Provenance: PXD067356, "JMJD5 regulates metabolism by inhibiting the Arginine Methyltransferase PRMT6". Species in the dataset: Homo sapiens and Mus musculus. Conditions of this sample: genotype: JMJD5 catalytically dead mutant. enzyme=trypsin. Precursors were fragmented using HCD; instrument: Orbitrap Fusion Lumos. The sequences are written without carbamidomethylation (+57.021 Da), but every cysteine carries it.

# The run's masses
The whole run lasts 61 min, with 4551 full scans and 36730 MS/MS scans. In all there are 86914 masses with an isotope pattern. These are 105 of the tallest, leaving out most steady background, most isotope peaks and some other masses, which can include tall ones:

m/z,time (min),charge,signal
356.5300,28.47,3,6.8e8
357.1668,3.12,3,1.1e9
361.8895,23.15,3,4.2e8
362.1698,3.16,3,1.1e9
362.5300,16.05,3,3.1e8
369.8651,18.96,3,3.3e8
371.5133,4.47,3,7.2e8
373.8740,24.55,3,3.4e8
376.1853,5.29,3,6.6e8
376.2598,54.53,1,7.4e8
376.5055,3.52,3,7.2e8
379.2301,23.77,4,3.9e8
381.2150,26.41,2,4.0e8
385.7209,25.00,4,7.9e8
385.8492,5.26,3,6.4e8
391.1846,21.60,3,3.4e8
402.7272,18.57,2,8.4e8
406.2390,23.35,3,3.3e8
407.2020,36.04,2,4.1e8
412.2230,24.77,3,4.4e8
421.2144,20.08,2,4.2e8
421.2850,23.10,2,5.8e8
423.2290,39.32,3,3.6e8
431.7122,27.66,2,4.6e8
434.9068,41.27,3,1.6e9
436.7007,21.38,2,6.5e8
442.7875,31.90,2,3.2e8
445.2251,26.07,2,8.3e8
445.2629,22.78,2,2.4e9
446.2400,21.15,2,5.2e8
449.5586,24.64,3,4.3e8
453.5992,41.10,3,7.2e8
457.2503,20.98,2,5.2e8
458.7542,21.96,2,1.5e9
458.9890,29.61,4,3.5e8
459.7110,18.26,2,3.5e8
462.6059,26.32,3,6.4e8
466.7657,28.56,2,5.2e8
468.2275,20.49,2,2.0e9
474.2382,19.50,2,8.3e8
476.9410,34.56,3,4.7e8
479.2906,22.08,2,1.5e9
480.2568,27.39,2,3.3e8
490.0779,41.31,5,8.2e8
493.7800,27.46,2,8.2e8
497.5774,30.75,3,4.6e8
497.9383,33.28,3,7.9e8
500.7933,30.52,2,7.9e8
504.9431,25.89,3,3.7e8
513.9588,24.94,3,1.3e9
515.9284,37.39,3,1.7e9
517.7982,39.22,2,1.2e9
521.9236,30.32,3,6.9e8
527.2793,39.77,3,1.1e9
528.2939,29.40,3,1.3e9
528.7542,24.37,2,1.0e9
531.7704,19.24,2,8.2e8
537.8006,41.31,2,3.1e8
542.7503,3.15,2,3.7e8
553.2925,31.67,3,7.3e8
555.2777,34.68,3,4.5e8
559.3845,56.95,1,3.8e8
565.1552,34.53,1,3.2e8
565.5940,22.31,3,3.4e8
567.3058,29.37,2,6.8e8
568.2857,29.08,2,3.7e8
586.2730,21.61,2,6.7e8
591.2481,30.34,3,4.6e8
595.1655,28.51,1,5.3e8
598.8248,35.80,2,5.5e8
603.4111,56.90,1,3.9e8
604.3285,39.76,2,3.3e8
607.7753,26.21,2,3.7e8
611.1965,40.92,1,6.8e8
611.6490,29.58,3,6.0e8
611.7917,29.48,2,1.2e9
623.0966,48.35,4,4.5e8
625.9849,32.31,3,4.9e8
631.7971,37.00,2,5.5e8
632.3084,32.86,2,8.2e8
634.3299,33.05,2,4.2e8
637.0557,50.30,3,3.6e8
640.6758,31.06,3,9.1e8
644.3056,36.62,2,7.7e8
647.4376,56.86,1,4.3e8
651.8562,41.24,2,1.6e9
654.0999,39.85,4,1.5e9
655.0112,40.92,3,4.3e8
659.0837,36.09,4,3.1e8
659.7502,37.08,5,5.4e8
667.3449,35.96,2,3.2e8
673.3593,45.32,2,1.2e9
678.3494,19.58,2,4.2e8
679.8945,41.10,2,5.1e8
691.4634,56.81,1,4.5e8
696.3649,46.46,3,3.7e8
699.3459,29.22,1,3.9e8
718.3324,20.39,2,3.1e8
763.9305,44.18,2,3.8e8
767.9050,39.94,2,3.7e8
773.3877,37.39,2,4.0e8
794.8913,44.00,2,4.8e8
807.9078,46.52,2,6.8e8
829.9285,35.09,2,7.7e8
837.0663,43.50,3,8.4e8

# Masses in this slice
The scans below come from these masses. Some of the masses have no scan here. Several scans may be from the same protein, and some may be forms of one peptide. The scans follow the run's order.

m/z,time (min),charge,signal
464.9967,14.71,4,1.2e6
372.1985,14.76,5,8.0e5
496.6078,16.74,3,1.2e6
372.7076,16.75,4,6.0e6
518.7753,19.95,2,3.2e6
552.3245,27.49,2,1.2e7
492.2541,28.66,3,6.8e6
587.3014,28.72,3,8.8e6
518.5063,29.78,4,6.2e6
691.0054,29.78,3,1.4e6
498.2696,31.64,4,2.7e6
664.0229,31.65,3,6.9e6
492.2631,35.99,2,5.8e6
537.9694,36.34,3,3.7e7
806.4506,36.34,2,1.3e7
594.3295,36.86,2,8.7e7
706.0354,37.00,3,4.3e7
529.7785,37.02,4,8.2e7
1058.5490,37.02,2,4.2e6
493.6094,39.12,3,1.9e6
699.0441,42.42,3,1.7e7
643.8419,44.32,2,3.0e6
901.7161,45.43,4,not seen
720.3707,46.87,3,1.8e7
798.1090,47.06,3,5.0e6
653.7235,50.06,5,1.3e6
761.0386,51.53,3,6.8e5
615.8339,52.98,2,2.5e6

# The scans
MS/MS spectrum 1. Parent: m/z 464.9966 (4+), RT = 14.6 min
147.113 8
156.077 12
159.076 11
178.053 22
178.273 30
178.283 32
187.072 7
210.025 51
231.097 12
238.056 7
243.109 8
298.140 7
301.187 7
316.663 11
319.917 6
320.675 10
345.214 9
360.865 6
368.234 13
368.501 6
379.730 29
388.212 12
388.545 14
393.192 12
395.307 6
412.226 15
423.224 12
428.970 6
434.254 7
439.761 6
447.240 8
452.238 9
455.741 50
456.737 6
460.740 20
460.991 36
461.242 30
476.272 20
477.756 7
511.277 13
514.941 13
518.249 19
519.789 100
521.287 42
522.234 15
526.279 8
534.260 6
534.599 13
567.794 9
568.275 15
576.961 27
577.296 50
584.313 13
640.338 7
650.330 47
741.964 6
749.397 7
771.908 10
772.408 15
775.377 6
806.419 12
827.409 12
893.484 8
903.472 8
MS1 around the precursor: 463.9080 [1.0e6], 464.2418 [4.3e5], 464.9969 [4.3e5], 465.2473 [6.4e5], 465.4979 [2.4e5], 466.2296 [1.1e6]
ID: KGEPEREKPGVESMRK
P(correct): 0.99
From: Nck-associated protein 1 (NCKAP1, Q9Y2A7)
Fragment matches:
mz,ion
147.113,y1
434.254,y3
521.287,y4
650.330,y5
749.397,y6
806.419,y7
903.472,y8
452.238,y8(2+)
771.908,y13(2+)
514.941,y13(3+)
576.961,y15(3+)
477.756,b8(2+)
526.279,b9(2+)
316.663,y5-H2O(2+)
298.140,b3-NH3
460.740,parent-NH3(4+)
640.338,int. PEREK
460.991,parent-NH3(4+) M+1
461.242,parent-NH3(4+) M+2
577.296,y15(3+) M+1
772.408,y13(2+) M+1

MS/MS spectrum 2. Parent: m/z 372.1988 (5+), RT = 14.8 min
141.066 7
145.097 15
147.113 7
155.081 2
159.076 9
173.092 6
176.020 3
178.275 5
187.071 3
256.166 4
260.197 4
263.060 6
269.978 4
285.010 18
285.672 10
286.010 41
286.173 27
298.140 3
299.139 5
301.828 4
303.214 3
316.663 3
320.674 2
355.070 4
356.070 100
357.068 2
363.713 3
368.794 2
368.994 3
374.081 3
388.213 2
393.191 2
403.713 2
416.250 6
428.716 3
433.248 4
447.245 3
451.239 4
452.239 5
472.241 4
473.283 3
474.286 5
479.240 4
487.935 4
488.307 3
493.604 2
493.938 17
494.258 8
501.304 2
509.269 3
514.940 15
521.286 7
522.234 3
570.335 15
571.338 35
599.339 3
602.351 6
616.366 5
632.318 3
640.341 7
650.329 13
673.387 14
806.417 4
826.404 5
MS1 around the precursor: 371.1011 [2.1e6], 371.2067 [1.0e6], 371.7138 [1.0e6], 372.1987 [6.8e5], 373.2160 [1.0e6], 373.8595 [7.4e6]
The same neutral mass as scan 1, at another charge and at about the same time. The peaks in common include scan 1's y1, y4, y5, y7, y8(2+) and y13(3+).
ID: KGEPEREKPGVESMRK
P(correct): 0.90
From: Nck-associated protein 1 (NCKAP1, Q9Y2A7)
Fragment matches:
mz,ion
147.113,y1
303.214,y2
521.286,y4
650.329,y5
806.417,y7
403.713,y7(2+)
452.239,y8(2+)
301.828,y8(3+)
514.940,y13(3+)
826.404,b7
632.318,y5-H2O
316.663,y5-H2O(2+)
298.140,b3-NH3
368.794,parent-NH3(5+)
368.994,parent-NH3(5+) M+1

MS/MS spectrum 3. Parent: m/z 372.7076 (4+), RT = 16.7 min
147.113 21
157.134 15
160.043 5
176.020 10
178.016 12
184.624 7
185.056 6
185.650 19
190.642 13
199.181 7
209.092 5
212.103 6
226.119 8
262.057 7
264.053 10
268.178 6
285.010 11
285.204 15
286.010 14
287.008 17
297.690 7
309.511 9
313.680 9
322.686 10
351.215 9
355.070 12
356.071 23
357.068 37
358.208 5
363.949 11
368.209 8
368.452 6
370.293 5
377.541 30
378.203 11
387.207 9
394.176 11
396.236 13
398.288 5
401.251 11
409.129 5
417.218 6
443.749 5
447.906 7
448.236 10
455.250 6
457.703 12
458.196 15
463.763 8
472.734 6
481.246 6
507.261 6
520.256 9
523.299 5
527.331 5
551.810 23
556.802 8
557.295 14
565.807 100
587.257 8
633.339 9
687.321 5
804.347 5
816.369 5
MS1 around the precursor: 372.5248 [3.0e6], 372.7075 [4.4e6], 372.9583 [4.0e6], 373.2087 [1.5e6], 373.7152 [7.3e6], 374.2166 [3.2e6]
ID: RKLEQDRFGPNK
P(correct): 0.99
From: Zinc finger C3H1 domain-containing protein (ZFC3H1, O60293)
Fragment matches:
mz,ion
147.113,y1
358.208,y3
417.218,y7(2+)
481.246,y8(2+)
285.204,b2
398.288,b3
527.331,b4
463.763,b7(2+)
309.511,b7(3+)
565.807,b9(2+)
377.541,b9(3+)
447.906,b11(3+)
472.734,y8-NH3(2+)
268.178,b2-NH3
190.642,b3-H2O(2+)
455.250,b7-NH3(2+)
556.802,b9-H2O(2+)
557.295,b9-NH3(2+)
370.293,a3
368.209,parent-H2O(4+)
368.452,parent-NH3(4+)

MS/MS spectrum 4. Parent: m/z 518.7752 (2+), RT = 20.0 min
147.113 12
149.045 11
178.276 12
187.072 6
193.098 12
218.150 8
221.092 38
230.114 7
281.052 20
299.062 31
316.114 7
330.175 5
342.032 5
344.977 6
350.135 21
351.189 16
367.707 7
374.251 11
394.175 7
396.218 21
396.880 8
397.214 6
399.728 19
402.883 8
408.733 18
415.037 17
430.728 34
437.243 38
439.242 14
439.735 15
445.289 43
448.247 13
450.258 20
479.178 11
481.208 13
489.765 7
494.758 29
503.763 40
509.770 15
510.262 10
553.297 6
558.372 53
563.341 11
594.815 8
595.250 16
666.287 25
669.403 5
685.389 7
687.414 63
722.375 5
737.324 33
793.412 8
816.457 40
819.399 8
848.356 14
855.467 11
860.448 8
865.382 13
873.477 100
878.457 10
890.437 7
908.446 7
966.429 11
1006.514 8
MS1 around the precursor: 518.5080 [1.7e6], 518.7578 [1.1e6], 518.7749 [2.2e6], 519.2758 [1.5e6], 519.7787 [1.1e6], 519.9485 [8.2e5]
ID: YGEELARAK
P(correct): 0.99
From: Zinc finger C3H1 domain-containing protein (ZFC3H1, O60293)
Fragment matches:
mz,ion
147.113,y1
218.150,y2
374.251,y3
445.289,y4
558.372,y5
687.414,y6
816.457,y7
408.733,y7(2+)
873.477,y8
437.243,y8(2+)
221.092,b2
350.135,b3
479.178,b4
819.399,b7
890.437,b8
669.403,y6-H2O
399.728,y7-H2O(2+)
855.467,y8-H2O
193.098,a2
509.770,parent-H2O(2+)
510.262,parent-NH3(2+)
187.072,int. GE
316.114,int. GEE

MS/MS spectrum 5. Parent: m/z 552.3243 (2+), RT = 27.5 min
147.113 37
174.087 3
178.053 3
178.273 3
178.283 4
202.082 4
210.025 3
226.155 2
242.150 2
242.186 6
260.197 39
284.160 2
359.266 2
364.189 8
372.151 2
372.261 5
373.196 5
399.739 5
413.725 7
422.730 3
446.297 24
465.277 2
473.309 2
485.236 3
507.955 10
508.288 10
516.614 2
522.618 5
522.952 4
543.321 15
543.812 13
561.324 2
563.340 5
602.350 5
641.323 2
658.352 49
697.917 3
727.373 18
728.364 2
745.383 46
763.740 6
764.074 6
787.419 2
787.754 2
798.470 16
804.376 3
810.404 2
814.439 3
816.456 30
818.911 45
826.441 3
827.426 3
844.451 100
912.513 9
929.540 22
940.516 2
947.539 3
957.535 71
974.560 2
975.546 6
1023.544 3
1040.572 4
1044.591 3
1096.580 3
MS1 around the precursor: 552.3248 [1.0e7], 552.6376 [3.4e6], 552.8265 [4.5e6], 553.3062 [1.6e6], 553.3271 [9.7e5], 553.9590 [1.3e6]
ID: RLSSVDSVLK
P(correct): 0.99
From: Nck-associated protein 1 (NCKAP1, Q9Y2A7)
Fragment matches:
mz,ion
147.113,y1
260.197,y2
359.266,y3
446.297,y4
561.324,y5
947.539,y9
543.321,b5
658.352,b6
745.383,b7
373.196,b7(2+)
844.451,b8
422.730,b8(2+)
957.535,b9
242.186,y2-H2O
641.323,b6-NH3
727.373,b7-H2O
728.364,b7-NH3
364.189,b7-H2O(2+)
826.441,b8-H2O
827.426,b8-NH3
413.725,b8-H2O(2+)
940.516,b9-NH3
816.456,a8
929.540,a9
543.812,parent-NH3(2+)

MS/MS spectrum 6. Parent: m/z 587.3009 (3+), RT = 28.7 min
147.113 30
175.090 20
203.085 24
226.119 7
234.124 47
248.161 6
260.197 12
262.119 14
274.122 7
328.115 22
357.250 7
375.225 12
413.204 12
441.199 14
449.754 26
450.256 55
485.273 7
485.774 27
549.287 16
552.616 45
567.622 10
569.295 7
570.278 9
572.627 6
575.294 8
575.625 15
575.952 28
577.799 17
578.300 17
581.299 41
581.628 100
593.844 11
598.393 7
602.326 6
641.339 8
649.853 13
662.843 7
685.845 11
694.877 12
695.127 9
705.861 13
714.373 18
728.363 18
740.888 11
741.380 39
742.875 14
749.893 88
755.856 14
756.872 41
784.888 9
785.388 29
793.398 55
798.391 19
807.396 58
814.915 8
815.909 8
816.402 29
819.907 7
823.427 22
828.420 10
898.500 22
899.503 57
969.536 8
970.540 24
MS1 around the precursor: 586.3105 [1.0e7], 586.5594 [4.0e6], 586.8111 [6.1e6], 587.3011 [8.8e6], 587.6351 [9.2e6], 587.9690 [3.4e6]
ID: NFAELARRGYYNGTK
P(correct): 0.99
From: Peptidyl-prolyl cis-trans isomerase-like 1 (PPIL1, Q9Y3C6)
Fragment matches:
mz,ion
147.113,y1
248.161,y2
649.853,y11(2+)
714.373,y12(2+)
749.893,y13(2+)
823.427,y14(2+)
549.287,y14(3+)
262.119,b2
728.363,b12(2+)
756.872,b13(2+)
807.396,b14(2+)
641.339,y11-NH3(2+)
705.861,y12-NH3(2+)
740.888,y13-H2O(2+)
741.380,y13-NH3(2+)
814.915,y14-NH3(2+)
785.388,b7-NH3
798.391,b14-H2O(2+)
234.124,a2
581.299,parent-H2O(3+)
581.628,parent-NH3(3+)
Further peaks fit a co-eluting peptide: AMAPQQGLLDK/2 at m/z 586.31, with b2 203.085, b3 274.122, y3 375.225, y8 898.500, y9 969.536

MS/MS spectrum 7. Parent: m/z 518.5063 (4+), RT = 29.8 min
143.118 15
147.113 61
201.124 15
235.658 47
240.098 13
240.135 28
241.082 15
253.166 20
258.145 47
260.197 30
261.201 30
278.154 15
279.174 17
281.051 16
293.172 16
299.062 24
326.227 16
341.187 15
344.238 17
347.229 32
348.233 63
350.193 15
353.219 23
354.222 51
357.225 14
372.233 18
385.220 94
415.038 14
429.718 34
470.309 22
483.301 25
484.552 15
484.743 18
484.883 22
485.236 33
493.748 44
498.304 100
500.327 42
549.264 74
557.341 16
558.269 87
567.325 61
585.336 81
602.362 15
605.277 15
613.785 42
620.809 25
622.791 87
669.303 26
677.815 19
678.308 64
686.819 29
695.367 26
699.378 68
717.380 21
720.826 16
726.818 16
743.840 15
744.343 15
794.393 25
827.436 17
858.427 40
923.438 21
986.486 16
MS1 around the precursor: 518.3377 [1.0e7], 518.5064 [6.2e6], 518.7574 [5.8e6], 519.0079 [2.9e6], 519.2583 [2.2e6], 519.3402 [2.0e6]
ID: IRDLSNQEEQYNRFMK
P(correct): 0.99
From: Zinc finger C3H1 domain-containing protein (ZFC3H1, O60293)
Fragment matches:
mz,ion
147.113,y1
278.154,y2
695.367,y5
858.427,y6
429.718,y6(2+)
986.486,y7
493.748,y7(2+)
558.269,y8(2+)
622.791,y9(2+)
686.819,y10(2+)
743.840,y11(2+)
385.220,b3
498.304,b4
585.336,b5
293.172,b5(2+)
699.378,b6
350.193,b6(2+)
827.436,b7
485.236,y7-NH3(2+)
549.264,y8-H2O(2+)
613.785,y9-H2O(2+)
677.815,y10-H2O(2+)
678.308,y10-NH3(2+)
253.166,b2-NH3
567.325,b5-H2O
341.187,b6-H2O(2+)
357.225,a3
470.309,a4
557.341,a5
201.124,int. LS
744.343,y11(2+) M+1

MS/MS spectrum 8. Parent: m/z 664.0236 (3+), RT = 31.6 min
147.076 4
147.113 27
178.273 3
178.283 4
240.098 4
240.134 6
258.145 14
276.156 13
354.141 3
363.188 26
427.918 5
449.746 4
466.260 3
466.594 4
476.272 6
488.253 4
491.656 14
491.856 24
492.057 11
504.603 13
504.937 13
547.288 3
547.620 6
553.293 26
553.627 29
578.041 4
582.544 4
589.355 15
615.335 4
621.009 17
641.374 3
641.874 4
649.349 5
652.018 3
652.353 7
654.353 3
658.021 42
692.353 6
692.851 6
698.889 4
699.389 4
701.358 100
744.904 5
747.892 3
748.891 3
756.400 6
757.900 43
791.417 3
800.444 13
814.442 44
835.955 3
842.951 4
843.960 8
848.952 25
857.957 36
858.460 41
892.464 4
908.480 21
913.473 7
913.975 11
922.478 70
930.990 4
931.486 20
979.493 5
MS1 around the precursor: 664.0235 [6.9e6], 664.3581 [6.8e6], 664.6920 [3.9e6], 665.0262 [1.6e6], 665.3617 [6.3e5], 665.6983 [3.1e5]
ID: EQNLTRRISTSDILSEK
P(correct): 0.99
From: Zinc finger C3H1 domain-containing protein (ZFC3H1, O60293)
Fragment matches:
mz,ion
147.113,y1
276.156,y2
363.188,y3
476.272,y4
589.355,y5
791.417,y7
892.464,y8
979.493,y9
621.009,y16(3+)
449.746,b7(2+)
701.358,b12(2+)
757.900,b13(2+)
814.442,b14(2+)
857.957,b15(2+)
922.478,b16(2+)
258.145,y2-H2O
744.904,y13-NH3(2+)
858.460,y15-NH3(2+)
240.098,b2-H2O
354.141,b3-H2O
692.353,b12-H2O(2+)
692.851,b12-NH3(2+)
748.891,b13-H2O(2+)
848.952,b15-H2O(2+)
913.473,b16-H2O(2+)
658.021,parent-H2O(3+)
913.975,b16-H2O(2+) M+1

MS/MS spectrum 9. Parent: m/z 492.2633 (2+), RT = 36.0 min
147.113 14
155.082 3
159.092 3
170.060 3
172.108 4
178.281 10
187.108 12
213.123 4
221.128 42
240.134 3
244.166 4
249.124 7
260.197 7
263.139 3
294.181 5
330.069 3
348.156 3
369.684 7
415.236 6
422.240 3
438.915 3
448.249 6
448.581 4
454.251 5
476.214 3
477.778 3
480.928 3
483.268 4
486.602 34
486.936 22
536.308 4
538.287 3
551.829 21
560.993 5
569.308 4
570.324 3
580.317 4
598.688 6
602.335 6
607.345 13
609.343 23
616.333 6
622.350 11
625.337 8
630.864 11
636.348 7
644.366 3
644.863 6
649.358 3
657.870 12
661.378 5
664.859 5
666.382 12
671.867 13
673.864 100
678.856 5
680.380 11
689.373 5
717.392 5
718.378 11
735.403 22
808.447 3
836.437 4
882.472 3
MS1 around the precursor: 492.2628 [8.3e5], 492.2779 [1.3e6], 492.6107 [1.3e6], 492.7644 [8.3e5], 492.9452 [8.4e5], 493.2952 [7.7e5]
ID: TFQAFELK
P(correct): 0.99
From: Zinc finger C3H1 domain-containing protein (ZFC3H1, O60293)
Fragment matches:
mz,ion
147.113,y1
260.197,y2
536.308,y4
607.345,y5
735.403,y6
882.472,y7
249.124,b2
717.392,y6-H2O
718.378,y6-NH3
221.128,a2
348.156,int. AFE
476.214,int. QAFE

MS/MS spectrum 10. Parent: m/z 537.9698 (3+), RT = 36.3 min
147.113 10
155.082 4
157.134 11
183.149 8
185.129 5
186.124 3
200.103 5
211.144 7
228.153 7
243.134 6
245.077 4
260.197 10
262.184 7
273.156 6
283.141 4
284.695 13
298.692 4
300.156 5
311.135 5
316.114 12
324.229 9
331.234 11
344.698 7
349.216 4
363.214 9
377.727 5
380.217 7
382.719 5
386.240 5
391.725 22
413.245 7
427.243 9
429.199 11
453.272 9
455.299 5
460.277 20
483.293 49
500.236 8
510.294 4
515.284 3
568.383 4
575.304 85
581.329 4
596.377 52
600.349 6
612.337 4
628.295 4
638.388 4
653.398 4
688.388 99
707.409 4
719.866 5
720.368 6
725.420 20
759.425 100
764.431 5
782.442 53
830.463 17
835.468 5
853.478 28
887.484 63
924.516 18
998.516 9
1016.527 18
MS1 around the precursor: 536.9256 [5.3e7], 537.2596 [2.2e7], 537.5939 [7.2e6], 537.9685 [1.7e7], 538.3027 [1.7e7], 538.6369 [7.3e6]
ID: SGKPILEGAALDEALK
P(correct): 0.99
From: HAUS augmin-like complex subunit 3 (HAUS3, Q68CZ6)
Fragment matches:
mz,ion
147.113,y1
260.197,y2
331.234,y3
460.277,y4
575.304,y5
688.388,y6
344.698,y6(2+)
759.425,y7
380.217,y7(2+)
830.463,y8
887.484,y9
1016.527,y10
273.156,b3
483.293,b5
596.377,b6
298.692,b6(2+)
725.420,b7
363.214,b7(2+)
782.442,b8
391.725,b8(2+)
853.478,b9
427.243,b9(2+)
924.516,b10
998.516,y10-H2O
707.409,b7-H2O
764.431,b8-H2O
382.719,b8-H2O(2+)
835.468,b9-H2O
510.294,b11-H2O(2+)
455.299,a5
568.383,a6
157.134,int. AL-CO
183.149,int. PI-CO
185.129,int. AL
186.124,int. GK
200.103,int. GAA
211.144,int. PI
243.134,int. LE
245.077,int. DE
300.156,int. LEG
316.114,int. DEA
324.229,int. PIL
429.199,int. ALDE
453.272,int. PILE
581.329,int. PILEGA

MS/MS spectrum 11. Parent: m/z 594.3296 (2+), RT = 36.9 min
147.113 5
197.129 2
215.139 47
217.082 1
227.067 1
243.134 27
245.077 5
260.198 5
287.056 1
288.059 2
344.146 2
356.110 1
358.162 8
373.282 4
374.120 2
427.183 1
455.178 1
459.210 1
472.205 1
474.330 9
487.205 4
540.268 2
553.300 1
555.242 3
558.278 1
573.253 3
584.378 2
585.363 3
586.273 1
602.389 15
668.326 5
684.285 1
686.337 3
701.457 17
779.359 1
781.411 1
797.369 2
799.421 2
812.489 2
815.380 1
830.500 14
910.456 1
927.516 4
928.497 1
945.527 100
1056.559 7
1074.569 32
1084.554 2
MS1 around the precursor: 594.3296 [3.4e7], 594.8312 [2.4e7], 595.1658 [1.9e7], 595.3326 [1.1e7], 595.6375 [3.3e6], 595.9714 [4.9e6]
ID: LEDEVQTLLK
P(correct): 0.99
From: HAUS augmin-like complex subunit 3 (HAUS3, Q68CZ6)
Fragment matches:
mz,ion
147.113,y1
260.198,y2
373.282,y3
474.330,y4
602.389,y5
701.457,y6
830.500,y7
945.527,y8
1074.569,y9
243.134,b2
358.162,b3
487.205,b4
586.273,b5
815.380,b7
584.378,y5-H2O
585.363,y5-NH3
812.489,y7-H2O
927.516,y8-H2O
928.497,y8-NH3
1056.559,y9-H2O
797.369,b7-H2O
910.456,b8-H2O
215.139,a2
459.210,a4
558.278,a5
217.082,int. ED-CO
227.067,int. ED-H2O
245.077,int. ED
344.146,int. DEV
356.110,int. EDE-H2O
374.120,int. EDE
472.205,int. DEVQ

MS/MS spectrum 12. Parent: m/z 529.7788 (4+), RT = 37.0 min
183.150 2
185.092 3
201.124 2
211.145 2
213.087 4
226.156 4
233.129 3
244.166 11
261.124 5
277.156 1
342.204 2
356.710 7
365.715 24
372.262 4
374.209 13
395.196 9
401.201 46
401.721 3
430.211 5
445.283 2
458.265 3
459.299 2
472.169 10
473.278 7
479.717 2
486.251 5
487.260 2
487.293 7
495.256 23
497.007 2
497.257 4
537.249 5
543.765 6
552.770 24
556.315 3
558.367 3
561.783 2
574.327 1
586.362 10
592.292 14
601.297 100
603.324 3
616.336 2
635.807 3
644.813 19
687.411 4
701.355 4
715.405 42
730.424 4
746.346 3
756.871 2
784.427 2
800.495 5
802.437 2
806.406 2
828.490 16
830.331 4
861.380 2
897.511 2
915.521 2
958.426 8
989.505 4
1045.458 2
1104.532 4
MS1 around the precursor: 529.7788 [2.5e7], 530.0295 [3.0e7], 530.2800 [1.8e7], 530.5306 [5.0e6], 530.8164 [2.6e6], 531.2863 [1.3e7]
ID: LPYLVELSPDGSDSRDKPK
P(correct): 0.98
From: Isoform 3 of Afadin (AFDN, P55196-3) (or a close relative)
Fragment matches:
mz,ion
244.166,y2
372.262,y3
730.424,y6
365.715,y6(2+)
989.505,y9
495.256,y9(2+)
1104.532,y10
552.770,y10(2+)
601.297,y11(2+)
401.201,y11(3+)
644.813,y12(2+)
430.211,y12(3+)
701.355,y13(2+)
211.145,b2
374.209,b3
487.293,b4
586.362,b5
715.405,b6
828.490,b7
915.521,b8
226.156,y2-H2O
356.710,y6-H2O(2+)
486.251,y9-H2O(2+)
543.765,y10-H2O(2+)
592.292,y11-H2O(2+)
635.807,y12-H2O(2+)
756.871,y14-H2O(2+)
897.511,b8-H2O
806.406,b15-H2O(2+)
183.150,a2
459.299,a4
558.367,a5
687.411,a6
800.495,a7
185.092,int. SP
201.124,int. LS
213.087,int. PD
233.129,int. PY-CO
261.124,int. PY
277.156,int. YL
342.204,int. LVE
472.169,int. PDGSD
473.278,int. PYLV

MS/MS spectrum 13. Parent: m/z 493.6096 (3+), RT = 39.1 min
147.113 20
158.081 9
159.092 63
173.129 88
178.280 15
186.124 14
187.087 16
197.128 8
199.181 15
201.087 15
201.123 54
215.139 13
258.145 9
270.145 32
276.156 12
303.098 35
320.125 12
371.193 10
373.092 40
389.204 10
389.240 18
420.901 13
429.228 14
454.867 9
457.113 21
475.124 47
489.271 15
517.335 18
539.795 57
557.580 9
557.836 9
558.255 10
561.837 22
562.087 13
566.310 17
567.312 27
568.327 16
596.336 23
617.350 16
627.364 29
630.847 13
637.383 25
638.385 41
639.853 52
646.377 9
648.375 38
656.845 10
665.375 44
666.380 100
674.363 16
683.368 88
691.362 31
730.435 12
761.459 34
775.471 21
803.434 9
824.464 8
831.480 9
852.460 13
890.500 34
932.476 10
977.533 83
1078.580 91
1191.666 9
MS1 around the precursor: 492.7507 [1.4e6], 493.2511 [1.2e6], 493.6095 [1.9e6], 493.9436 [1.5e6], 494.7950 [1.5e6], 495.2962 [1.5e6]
ID: ISSLTSEIMKLEK
P(correct): 0.99
From: HAUS augmin-like complex subunit 3 (HAUS3, Q68CZ6)
Fragment matches:
mz,ion
147.113,y1
276.156,y2
389.240,y3
517.335,y4
648.375,y5
761.459,y6
890.500,y7
977.533,y8
489.271,y8(2+)
1078.580,y9
539.795,y9(2+)
1191.666,y10
596.336,y10(2+)
639.853,y11(2+)
683.368,y12(2+)
201.123,b2
258.145,y2-H2O
630.847,y11-H2O(2+)
674.363,y12-H2O(2+)
270.145,b3-H2O
173.129,a2
197.128,int. LT-H2O
215.139,int. LT
389.204,int. SSLT

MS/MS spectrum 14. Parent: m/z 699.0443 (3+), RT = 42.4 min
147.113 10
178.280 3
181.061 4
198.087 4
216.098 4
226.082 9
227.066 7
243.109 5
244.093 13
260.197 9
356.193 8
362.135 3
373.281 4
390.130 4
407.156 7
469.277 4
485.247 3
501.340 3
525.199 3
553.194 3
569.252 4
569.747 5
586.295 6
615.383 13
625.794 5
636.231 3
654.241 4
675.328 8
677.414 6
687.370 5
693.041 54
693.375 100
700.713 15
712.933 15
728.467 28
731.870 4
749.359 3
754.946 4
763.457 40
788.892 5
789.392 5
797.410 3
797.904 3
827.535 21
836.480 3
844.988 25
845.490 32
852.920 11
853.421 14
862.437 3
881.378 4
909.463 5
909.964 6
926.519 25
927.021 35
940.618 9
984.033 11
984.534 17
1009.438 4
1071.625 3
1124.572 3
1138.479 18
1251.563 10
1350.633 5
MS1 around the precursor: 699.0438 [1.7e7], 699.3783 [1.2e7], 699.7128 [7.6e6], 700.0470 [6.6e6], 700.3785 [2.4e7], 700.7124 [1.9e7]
ID: QDYYTARQELVLNQLIK
P(correct): 0.99
From: HAUS augmin-like complex subunit 3 (HAUS3, Q68CZ6)
Fragment matches:
mz,ion
147.113,y1
260.197,y2
373.281,y3
501.340,y4
615.383,y5
728.467,y6
827.535,y7
940.618,y8
677.414,y11(2+)
712.933,y12(2+)
763.457,y13(2+)
844.988,y14(2+)
926.519,y15(2+)
984.033,y16(2+)
244.093,b2
407.156,b3
797.904,b13(2+)
754.946,y13-NH3(2+)
836.480,y14-NH3(2+)
226.082,b2-H2O
227.066,b2-NH3
390.130,b3-NH3
553.194,b4-NH3
654.241,b5-NH3
881.378,b7-NH3
1009.438,b8-NH3
1138.479,b9-NH3
569.252,b9-H2O(2+)
569.747,b9-NH3(2+)
1251.563,b10-NH3
625.794,b10-H2O(2+)
1350.633,b11-NH3
675.328,b11-H2O(2+)
731.870,b12-H2O(2+)
788.892,b13-H2O(2+)
852.920,b14-H2O(2+)
853.421,b14-NH3(2+)
909.463,b15-H2O(2+)
909.964,b15-NH3(2+)
216.098,a2
693.041,parent-H2O(3+)
693.375,parent-NH3(3+)
243.109,int. NQ
356.193,int. LNQ
469.277,int. LNQL
485.247,int. ARQE
789.392,b13-H2O(2+) M+1
845.490,y14(2+) M+1
927.021,y15(2+) M+1
984.534,y16(2+) M+1

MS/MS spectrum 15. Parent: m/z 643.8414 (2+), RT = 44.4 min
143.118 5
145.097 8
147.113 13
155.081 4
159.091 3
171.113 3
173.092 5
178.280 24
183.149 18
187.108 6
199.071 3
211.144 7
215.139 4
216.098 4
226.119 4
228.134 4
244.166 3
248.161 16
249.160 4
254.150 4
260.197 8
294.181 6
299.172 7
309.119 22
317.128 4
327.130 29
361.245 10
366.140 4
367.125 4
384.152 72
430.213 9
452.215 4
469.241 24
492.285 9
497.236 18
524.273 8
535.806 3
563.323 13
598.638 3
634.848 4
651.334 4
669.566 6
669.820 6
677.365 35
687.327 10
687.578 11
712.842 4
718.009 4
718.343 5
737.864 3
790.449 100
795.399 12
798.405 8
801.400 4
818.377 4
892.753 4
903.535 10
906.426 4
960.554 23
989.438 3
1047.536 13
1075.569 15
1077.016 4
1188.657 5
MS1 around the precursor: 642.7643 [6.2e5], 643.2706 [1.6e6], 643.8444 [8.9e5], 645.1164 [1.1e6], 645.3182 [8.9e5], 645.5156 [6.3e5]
ID: (-17.03)-QSQGILNAMITK
P(correct): 0.99
From: HAUS augmin-like complex subunit 3 (HAUS3, Q68CZ6)
Fragment matches:
mz,ion
147.113,y1
248.161,y2
361.245,y3
492.285,y4
563.323,y5
677.365,y6
790.449,y7
903.535,y8
960.554,y9
199.071,b2
327.130,b3
384.152,b4
497.236,b5
795.399,b8
535.806,y10-H2O(2+)
309.119,b3-H2O
366.140,b4-H2O
367.125,b4-NH3
469.241,a5
143.118,int. GI-CO
171.113,int. GI
215.139,int. IT
216.098,int. SQ
228.134,int. LN
299.172,int. QGI
317.128,int. NAM
430.213,int. LNAM

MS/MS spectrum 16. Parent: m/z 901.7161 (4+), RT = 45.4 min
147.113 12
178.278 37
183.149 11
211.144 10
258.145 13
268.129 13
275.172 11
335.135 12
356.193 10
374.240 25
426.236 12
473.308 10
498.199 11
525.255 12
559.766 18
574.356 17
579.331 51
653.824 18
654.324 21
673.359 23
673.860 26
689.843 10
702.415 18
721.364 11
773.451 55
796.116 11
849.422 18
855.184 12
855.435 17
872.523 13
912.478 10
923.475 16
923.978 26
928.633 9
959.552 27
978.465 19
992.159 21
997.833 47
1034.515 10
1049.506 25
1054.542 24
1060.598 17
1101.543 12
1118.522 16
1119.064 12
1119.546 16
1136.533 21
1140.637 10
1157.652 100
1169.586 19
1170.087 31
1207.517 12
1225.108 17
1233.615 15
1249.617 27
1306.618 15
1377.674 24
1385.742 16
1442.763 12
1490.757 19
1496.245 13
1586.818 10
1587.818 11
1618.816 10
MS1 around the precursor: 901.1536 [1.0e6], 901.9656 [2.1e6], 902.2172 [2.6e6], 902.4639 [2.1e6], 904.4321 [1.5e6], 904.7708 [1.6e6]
ID: SVRNYTQEASLGALQNLTAGSGPMPTSVAQTVVQK
P(correct): 0.99
From: Plakophilin-2 (PKP2, Q99959)
Fragment matches:
mz,ion
147.113,y1
275.172,y2
374.240,y3
473.308,y4
574.356,y5
702.415,y6
773.451,y7
872.523,y8
959.552,y9
1060.598,y10
1157.652,y11
579.331,y11(2+)
1385.742,y13
1442.763,y14
1586.818,y16
721.364,b6
849.422,b7
978.465,b8
1049.506,b9
525.255,b9(2+)
1136.533,b10
1249.617,b11
653.824,b12(2+)
1377.674,b13
1490.757,b14
1618.816,b15
923.475,b17(2+)
258.145,y2-NH3
1118.522,b10-H2O
559.766,b10-H2O(2+)
1101.543,b22-NH3(2+)
356.193,int. LQN
654.324,b12(2+) M+1
923.978,b17(2+) M+1
1587.818,y16 M+1

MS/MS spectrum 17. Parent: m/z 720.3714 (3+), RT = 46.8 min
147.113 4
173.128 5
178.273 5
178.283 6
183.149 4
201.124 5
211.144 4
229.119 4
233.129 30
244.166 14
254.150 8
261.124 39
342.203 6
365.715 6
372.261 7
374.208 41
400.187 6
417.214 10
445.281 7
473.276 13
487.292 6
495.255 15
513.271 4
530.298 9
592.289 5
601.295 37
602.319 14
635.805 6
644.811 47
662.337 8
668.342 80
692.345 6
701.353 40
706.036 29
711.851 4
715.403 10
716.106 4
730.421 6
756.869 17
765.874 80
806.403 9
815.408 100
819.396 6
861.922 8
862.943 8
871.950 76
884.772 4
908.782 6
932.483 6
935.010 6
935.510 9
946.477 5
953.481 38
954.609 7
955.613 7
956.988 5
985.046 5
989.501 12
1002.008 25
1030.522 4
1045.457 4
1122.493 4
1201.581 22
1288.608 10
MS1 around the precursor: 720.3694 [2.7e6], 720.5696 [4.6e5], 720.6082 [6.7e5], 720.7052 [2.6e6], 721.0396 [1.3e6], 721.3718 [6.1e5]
Compared with scan 12, the neutral mass is about 43.01 Da heavier. The peaks in common include that scan's y3, y6, y6(2+), y9, y9(2+), y11(2+), y12(2+) and y13(2+). Shifted by that mass: that scan's b2 to 254.150, b3 to 417.214, b4 to 530.298.
ID: (+43.01)-LPYLVELSPDGSDSRDKPK
P(correct): 0.65
Not ruled out: none of these - 0.35
From: Isoform 3 of Afadin (AFDN, P55196-3) (or a close relative), if the peptide is right
Fragment matches:
mz,ion
147.113,y1
244.166,y2
372.261,y3
487.292,y4
730.421,y6
365.715,y6(2+)
932.483,y8
989.501,y9
495.255,y9(2+)
1201.581,y11
601.295,y11(2+)
1288.608,y12
644.811,y12(2+)
701.353,y13(2+)
765.874,y14(2+)
815.408,y15(2+)
871.950,y16(2+)
953.481,y17(2+)
1002.008,y18(2+)
668.342,y18(3+)
254.150,b2
417.214,b3
530.298,b4
592.289,y11-H2O(2+)
635.805,y12-H2O(2+)
692.345,y13-H2O(2+)
756.869,y14-H2O(2+)
806.403,y15-H2O(2+)
862.943,y16-H2O(2+)
173.128,int. LS-CO
201.124,int. LS
229.119,int. VE
233.129,int. PY-CO
261.124,int. PY
342.203,int. LVE
374.208,int. PYL
473.276,int. PYLV
602.319,int. PYLVE
715.403,int. PYLVEL

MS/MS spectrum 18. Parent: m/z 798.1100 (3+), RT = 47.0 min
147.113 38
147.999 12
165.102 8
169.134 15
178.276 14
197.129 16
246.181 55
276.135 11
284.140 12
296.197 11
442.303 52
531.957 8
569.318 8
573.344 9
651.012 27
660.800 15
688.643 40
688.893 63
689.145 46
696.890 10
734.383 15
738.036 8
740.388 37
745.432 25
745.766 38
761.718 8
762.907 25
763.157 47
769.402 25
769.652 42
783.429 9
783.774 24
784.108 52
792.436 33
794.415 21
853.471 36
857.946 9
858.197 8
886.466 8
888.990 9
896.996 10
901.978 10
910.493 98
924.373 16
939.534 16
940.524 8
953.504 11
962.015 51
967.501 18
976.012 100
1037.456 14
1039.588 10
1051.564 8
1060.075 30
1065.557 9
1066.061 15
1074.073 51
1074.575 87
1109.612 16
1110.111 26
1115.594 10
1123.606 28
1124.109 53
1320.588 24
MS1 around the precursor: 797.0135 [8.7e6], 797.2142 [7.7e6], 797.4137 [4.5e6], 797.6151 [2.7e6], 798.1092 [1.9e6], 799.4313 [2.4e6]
ID: no peptide assigned

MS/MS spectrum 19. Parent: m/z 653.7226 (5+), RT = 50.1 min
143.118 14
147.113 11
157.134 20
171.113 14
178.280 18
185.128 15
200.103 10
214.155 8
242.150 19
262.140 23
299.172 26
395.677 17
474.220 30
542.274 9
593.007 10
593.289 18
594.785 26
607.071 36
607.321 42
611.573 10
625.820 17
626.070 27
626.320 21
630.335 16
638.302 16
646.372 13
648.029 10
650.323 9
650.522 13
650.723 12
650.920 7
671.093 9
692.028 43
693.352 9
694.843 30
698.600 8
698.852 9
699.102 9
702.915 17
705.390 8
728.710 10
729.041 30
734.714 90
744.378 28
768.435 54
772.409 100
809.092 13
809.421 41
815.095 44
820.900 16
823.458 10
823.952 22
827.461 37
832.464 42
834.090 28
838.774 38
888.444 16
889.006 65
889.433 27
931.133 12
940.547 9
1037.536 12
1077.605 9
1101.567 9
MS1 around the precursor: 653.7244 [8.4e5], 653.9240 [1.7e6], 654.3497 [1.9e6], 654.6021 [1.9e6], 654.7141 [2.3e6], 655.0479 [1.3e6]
ID: AMRRCDGLIDSLVHYVRGTIADYQPDDK
P(correct): 0.90
From: Plakophilin-2 (PKP2, Q99959)
Fragment matches:
mz,ion
147.113,y1
262.140,y2
474.220,y4
820.900,y14(2+)
889.433,y15(2+)
593.289,y15(3+)
395.677,b6(2+)
594.785,b10(2+)
638.302,b11(2+)
694.843,b12(2+)
744.378,b13(2+)
542.274,b14(3+)
834.090,b22(3+)
888.444,b23(3+)
931.133,b24(3+)
650.323,parent-NH3(5+)
650.522,parent-NH3(5+) M+1
650.723,parent-NH3(5+) M+2
650.920,parent-NH3(5+) M+3

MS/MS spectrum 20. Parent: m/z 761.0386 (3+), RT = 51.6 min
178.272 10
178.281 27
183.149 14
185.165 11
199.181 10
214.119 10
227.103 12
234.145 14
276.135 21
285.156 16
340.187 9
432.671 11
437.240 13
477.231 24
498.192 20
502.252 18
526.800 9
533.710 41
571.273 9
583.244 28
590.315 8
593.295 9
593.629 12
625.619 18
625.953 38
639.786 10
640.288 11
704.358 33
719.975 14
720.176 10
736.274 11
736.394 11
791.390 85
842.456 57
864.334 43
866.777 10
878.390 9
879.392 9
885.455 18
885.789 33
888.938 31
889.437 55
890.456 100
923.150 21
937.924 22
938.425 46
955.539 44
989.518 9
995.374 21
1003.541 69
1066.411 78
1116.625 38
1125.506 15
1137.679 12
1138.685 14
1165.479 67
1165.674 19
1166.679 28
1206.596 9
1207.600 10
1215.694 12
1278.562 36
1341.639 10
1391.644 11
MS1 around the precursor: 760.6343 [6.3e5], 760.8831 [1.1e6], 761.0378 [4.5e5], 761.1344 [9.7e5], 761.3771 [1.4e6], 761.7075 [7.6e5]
ID: DRMSMDQMAVLLVSNINESK
P(correct): 0.99
From: Zinc finger C3H1 domain-containing protein (ZFC3H1, O60293)
Fragment matches:
mz,ion
234.145,y2
477.231,y4
590.315,y5
704.358,y6
791.390,y7
890.456,y8
1003.541,y9
1116.625,y10
1215.694,y11
736.274,b6
864.334,b7
432.671,b7(2+)
995.374,b8
498.192,b8(2+)
1066.411,b9
533.710,b9(2+)
1165.479,b10
583.244,b10(2+)
1278.562,b11
639.786,b11(2+)
1391.644,b12
640.288,b11(2+) M+1

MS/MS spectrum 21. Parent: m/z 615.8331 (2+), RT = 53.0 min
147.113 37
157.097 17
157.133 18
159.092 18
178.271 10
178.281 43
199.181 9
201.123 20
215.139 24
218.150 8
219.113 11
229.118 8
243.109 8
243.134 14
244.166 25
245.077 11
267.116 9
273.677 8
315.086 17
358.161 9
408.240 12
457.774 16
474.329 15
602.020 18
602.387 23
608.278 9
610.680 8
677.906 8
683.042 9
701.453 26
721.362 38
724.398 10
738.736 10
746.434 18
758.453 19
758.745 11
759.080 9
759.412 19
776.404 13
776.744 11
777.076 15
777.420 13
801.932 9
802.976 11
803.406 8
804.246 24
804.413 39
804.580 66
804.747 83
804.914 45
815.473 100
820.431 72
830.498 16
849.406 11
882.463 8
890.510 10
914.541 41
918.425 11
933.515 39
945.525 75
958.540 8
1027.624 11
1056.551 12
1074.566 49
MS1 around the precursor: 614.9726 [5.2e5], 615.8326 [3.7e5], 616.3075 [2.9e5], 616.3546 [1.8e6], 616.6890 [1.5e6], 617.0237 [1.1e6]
Relative to scan 11, the neutral mass is about 43.01 Da heavier. Recurring here: that scan's y1, y4, y5, y6, y7, y8 and y9.
ID: (+43.01)-LEDEVQTLLK
P(correct): 0.85
Not ruled out: none of these - 0.15
From: HAUS augmin-like complex subunit 3 (HAUS3, Q68CZ6)
Fragment matches:
mz,ion
147.113,y1
474.329,y4
602.387,y5
701.453,y6
830.498,y7
945.525,y8
1074.566,y9
157.097,b1
1056.551,y9-H2O

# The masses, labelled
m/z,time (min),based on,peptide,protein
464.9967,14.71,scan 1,KGEPEREKPGVESMRK,NCKAP1
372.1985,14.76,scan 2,KGEPEREKPGVESMRK,NCKAP1
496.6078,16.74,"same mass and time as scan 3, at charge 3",RKLEQDRFGPNK,ZFC3H1
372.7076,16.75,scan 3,RKLEQDRFGPNK,ZFC3H1
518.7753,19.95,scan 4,YGEELARAK,ZFC3H1
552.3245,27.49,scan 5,RLSSVDSVLK,NCKAP1
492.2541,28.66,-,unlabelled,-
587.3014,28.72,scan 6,NFAELARRGYYNGTK,PPIL1
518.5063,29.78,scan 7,IRDLSNQEEQYNRFMK,ZFC3H1
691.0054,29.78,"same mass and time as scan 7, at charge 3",IRDLSNQEEQYNRFMK,ZFC3H1
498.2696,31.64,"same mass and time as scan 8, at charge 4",EQNLTRRISTSDILSEK,ZFC3H1
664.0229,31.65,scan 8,EQNLTRRISTSDILSEK,ZFC3H1
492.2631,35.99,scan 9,TFQAFELK,ZFC3H1
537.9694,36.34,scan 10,SGKPILEGAALDEALK,HAUS3
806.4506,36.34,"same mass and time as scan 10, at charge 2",SGKPILEGAALDEALK,HAUS3
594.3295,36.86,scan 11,LEDEVQTLLK,HAUS3
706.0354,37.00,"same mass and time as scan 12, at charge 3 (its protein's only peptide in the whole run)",LPYLVELSPDGSDSRDKPK,AFDN (or a close relative) (rests on one peptide)
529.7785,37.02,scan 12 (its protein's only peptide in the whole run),LPYLVELSPDGSDSRDKPK,AFDN (or a close relative) (rests on one peptide)
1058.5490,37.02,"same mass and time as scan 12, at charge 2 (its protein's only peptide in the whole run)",LPYLVELSPDGSDSRDKPK,AFDN (or a close relative) (rests on one peptide)
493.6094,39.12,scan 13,ISSLTSEIMKLEK,HAUS3
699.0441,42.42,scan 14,QDYYTARQELVLNQLIK,HAUS3
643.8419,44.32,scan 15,(-17.03)-QSQGILNAMITK,HAUS3
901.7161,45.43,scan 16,SVRNYTQEASLGALQNLTAGSGPMPTSVAQTVVQK,PKP2
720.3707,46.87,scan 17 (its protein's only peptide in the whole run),(+43.01)-LPYLVELSPDGSDSRDKPK (uncertain),"AFDN (or a close relative), if the peptide is right (rests on one peptide)"
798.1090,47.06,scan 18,unlabelled,-
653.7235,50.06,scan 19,AMRRCDGLIDSLVHYVRGTIADYQPDDK,PKP2
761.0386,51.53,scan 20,DRMSMDQMAVLLVSNINESK,ZFC3H1
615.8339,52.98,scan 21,(+43.01)-LEDEVQTLLK,HAUS3

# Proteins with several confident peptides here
- Scans 1, 2 and 5: 2 peptides of Nck-associated protein 1 (NCKAP1, Q9Y2A7). These scans cover residues 652-667 and 896-905 of its 1128 residues.
- Scans 3, 4, 7, 8, 9 and 20: 6 peptides of Zinc finger C3H1 domain-containing protein (ZFC3H1, O60293). These scans cover residues 295-302, 344-360, 475-490, 913-921, 931-942 and 1254-1273 of its 1989 residues.
- Scans 10, 11, 13, 14, 15 and 21: 5 peptides of HAUS augmin-like complex subunit 3 (HAUS3, Q68CZ6). These scans cover residues 67-82, 102-111, 150-161, 314-326 and 363-379 of its 603 residues.
- Scans 16 and 19: 2 peptides of Plakophilin-2 (PKP2, Q99959). These scans cover residues 575-602 and 693-727 of its 881 residues.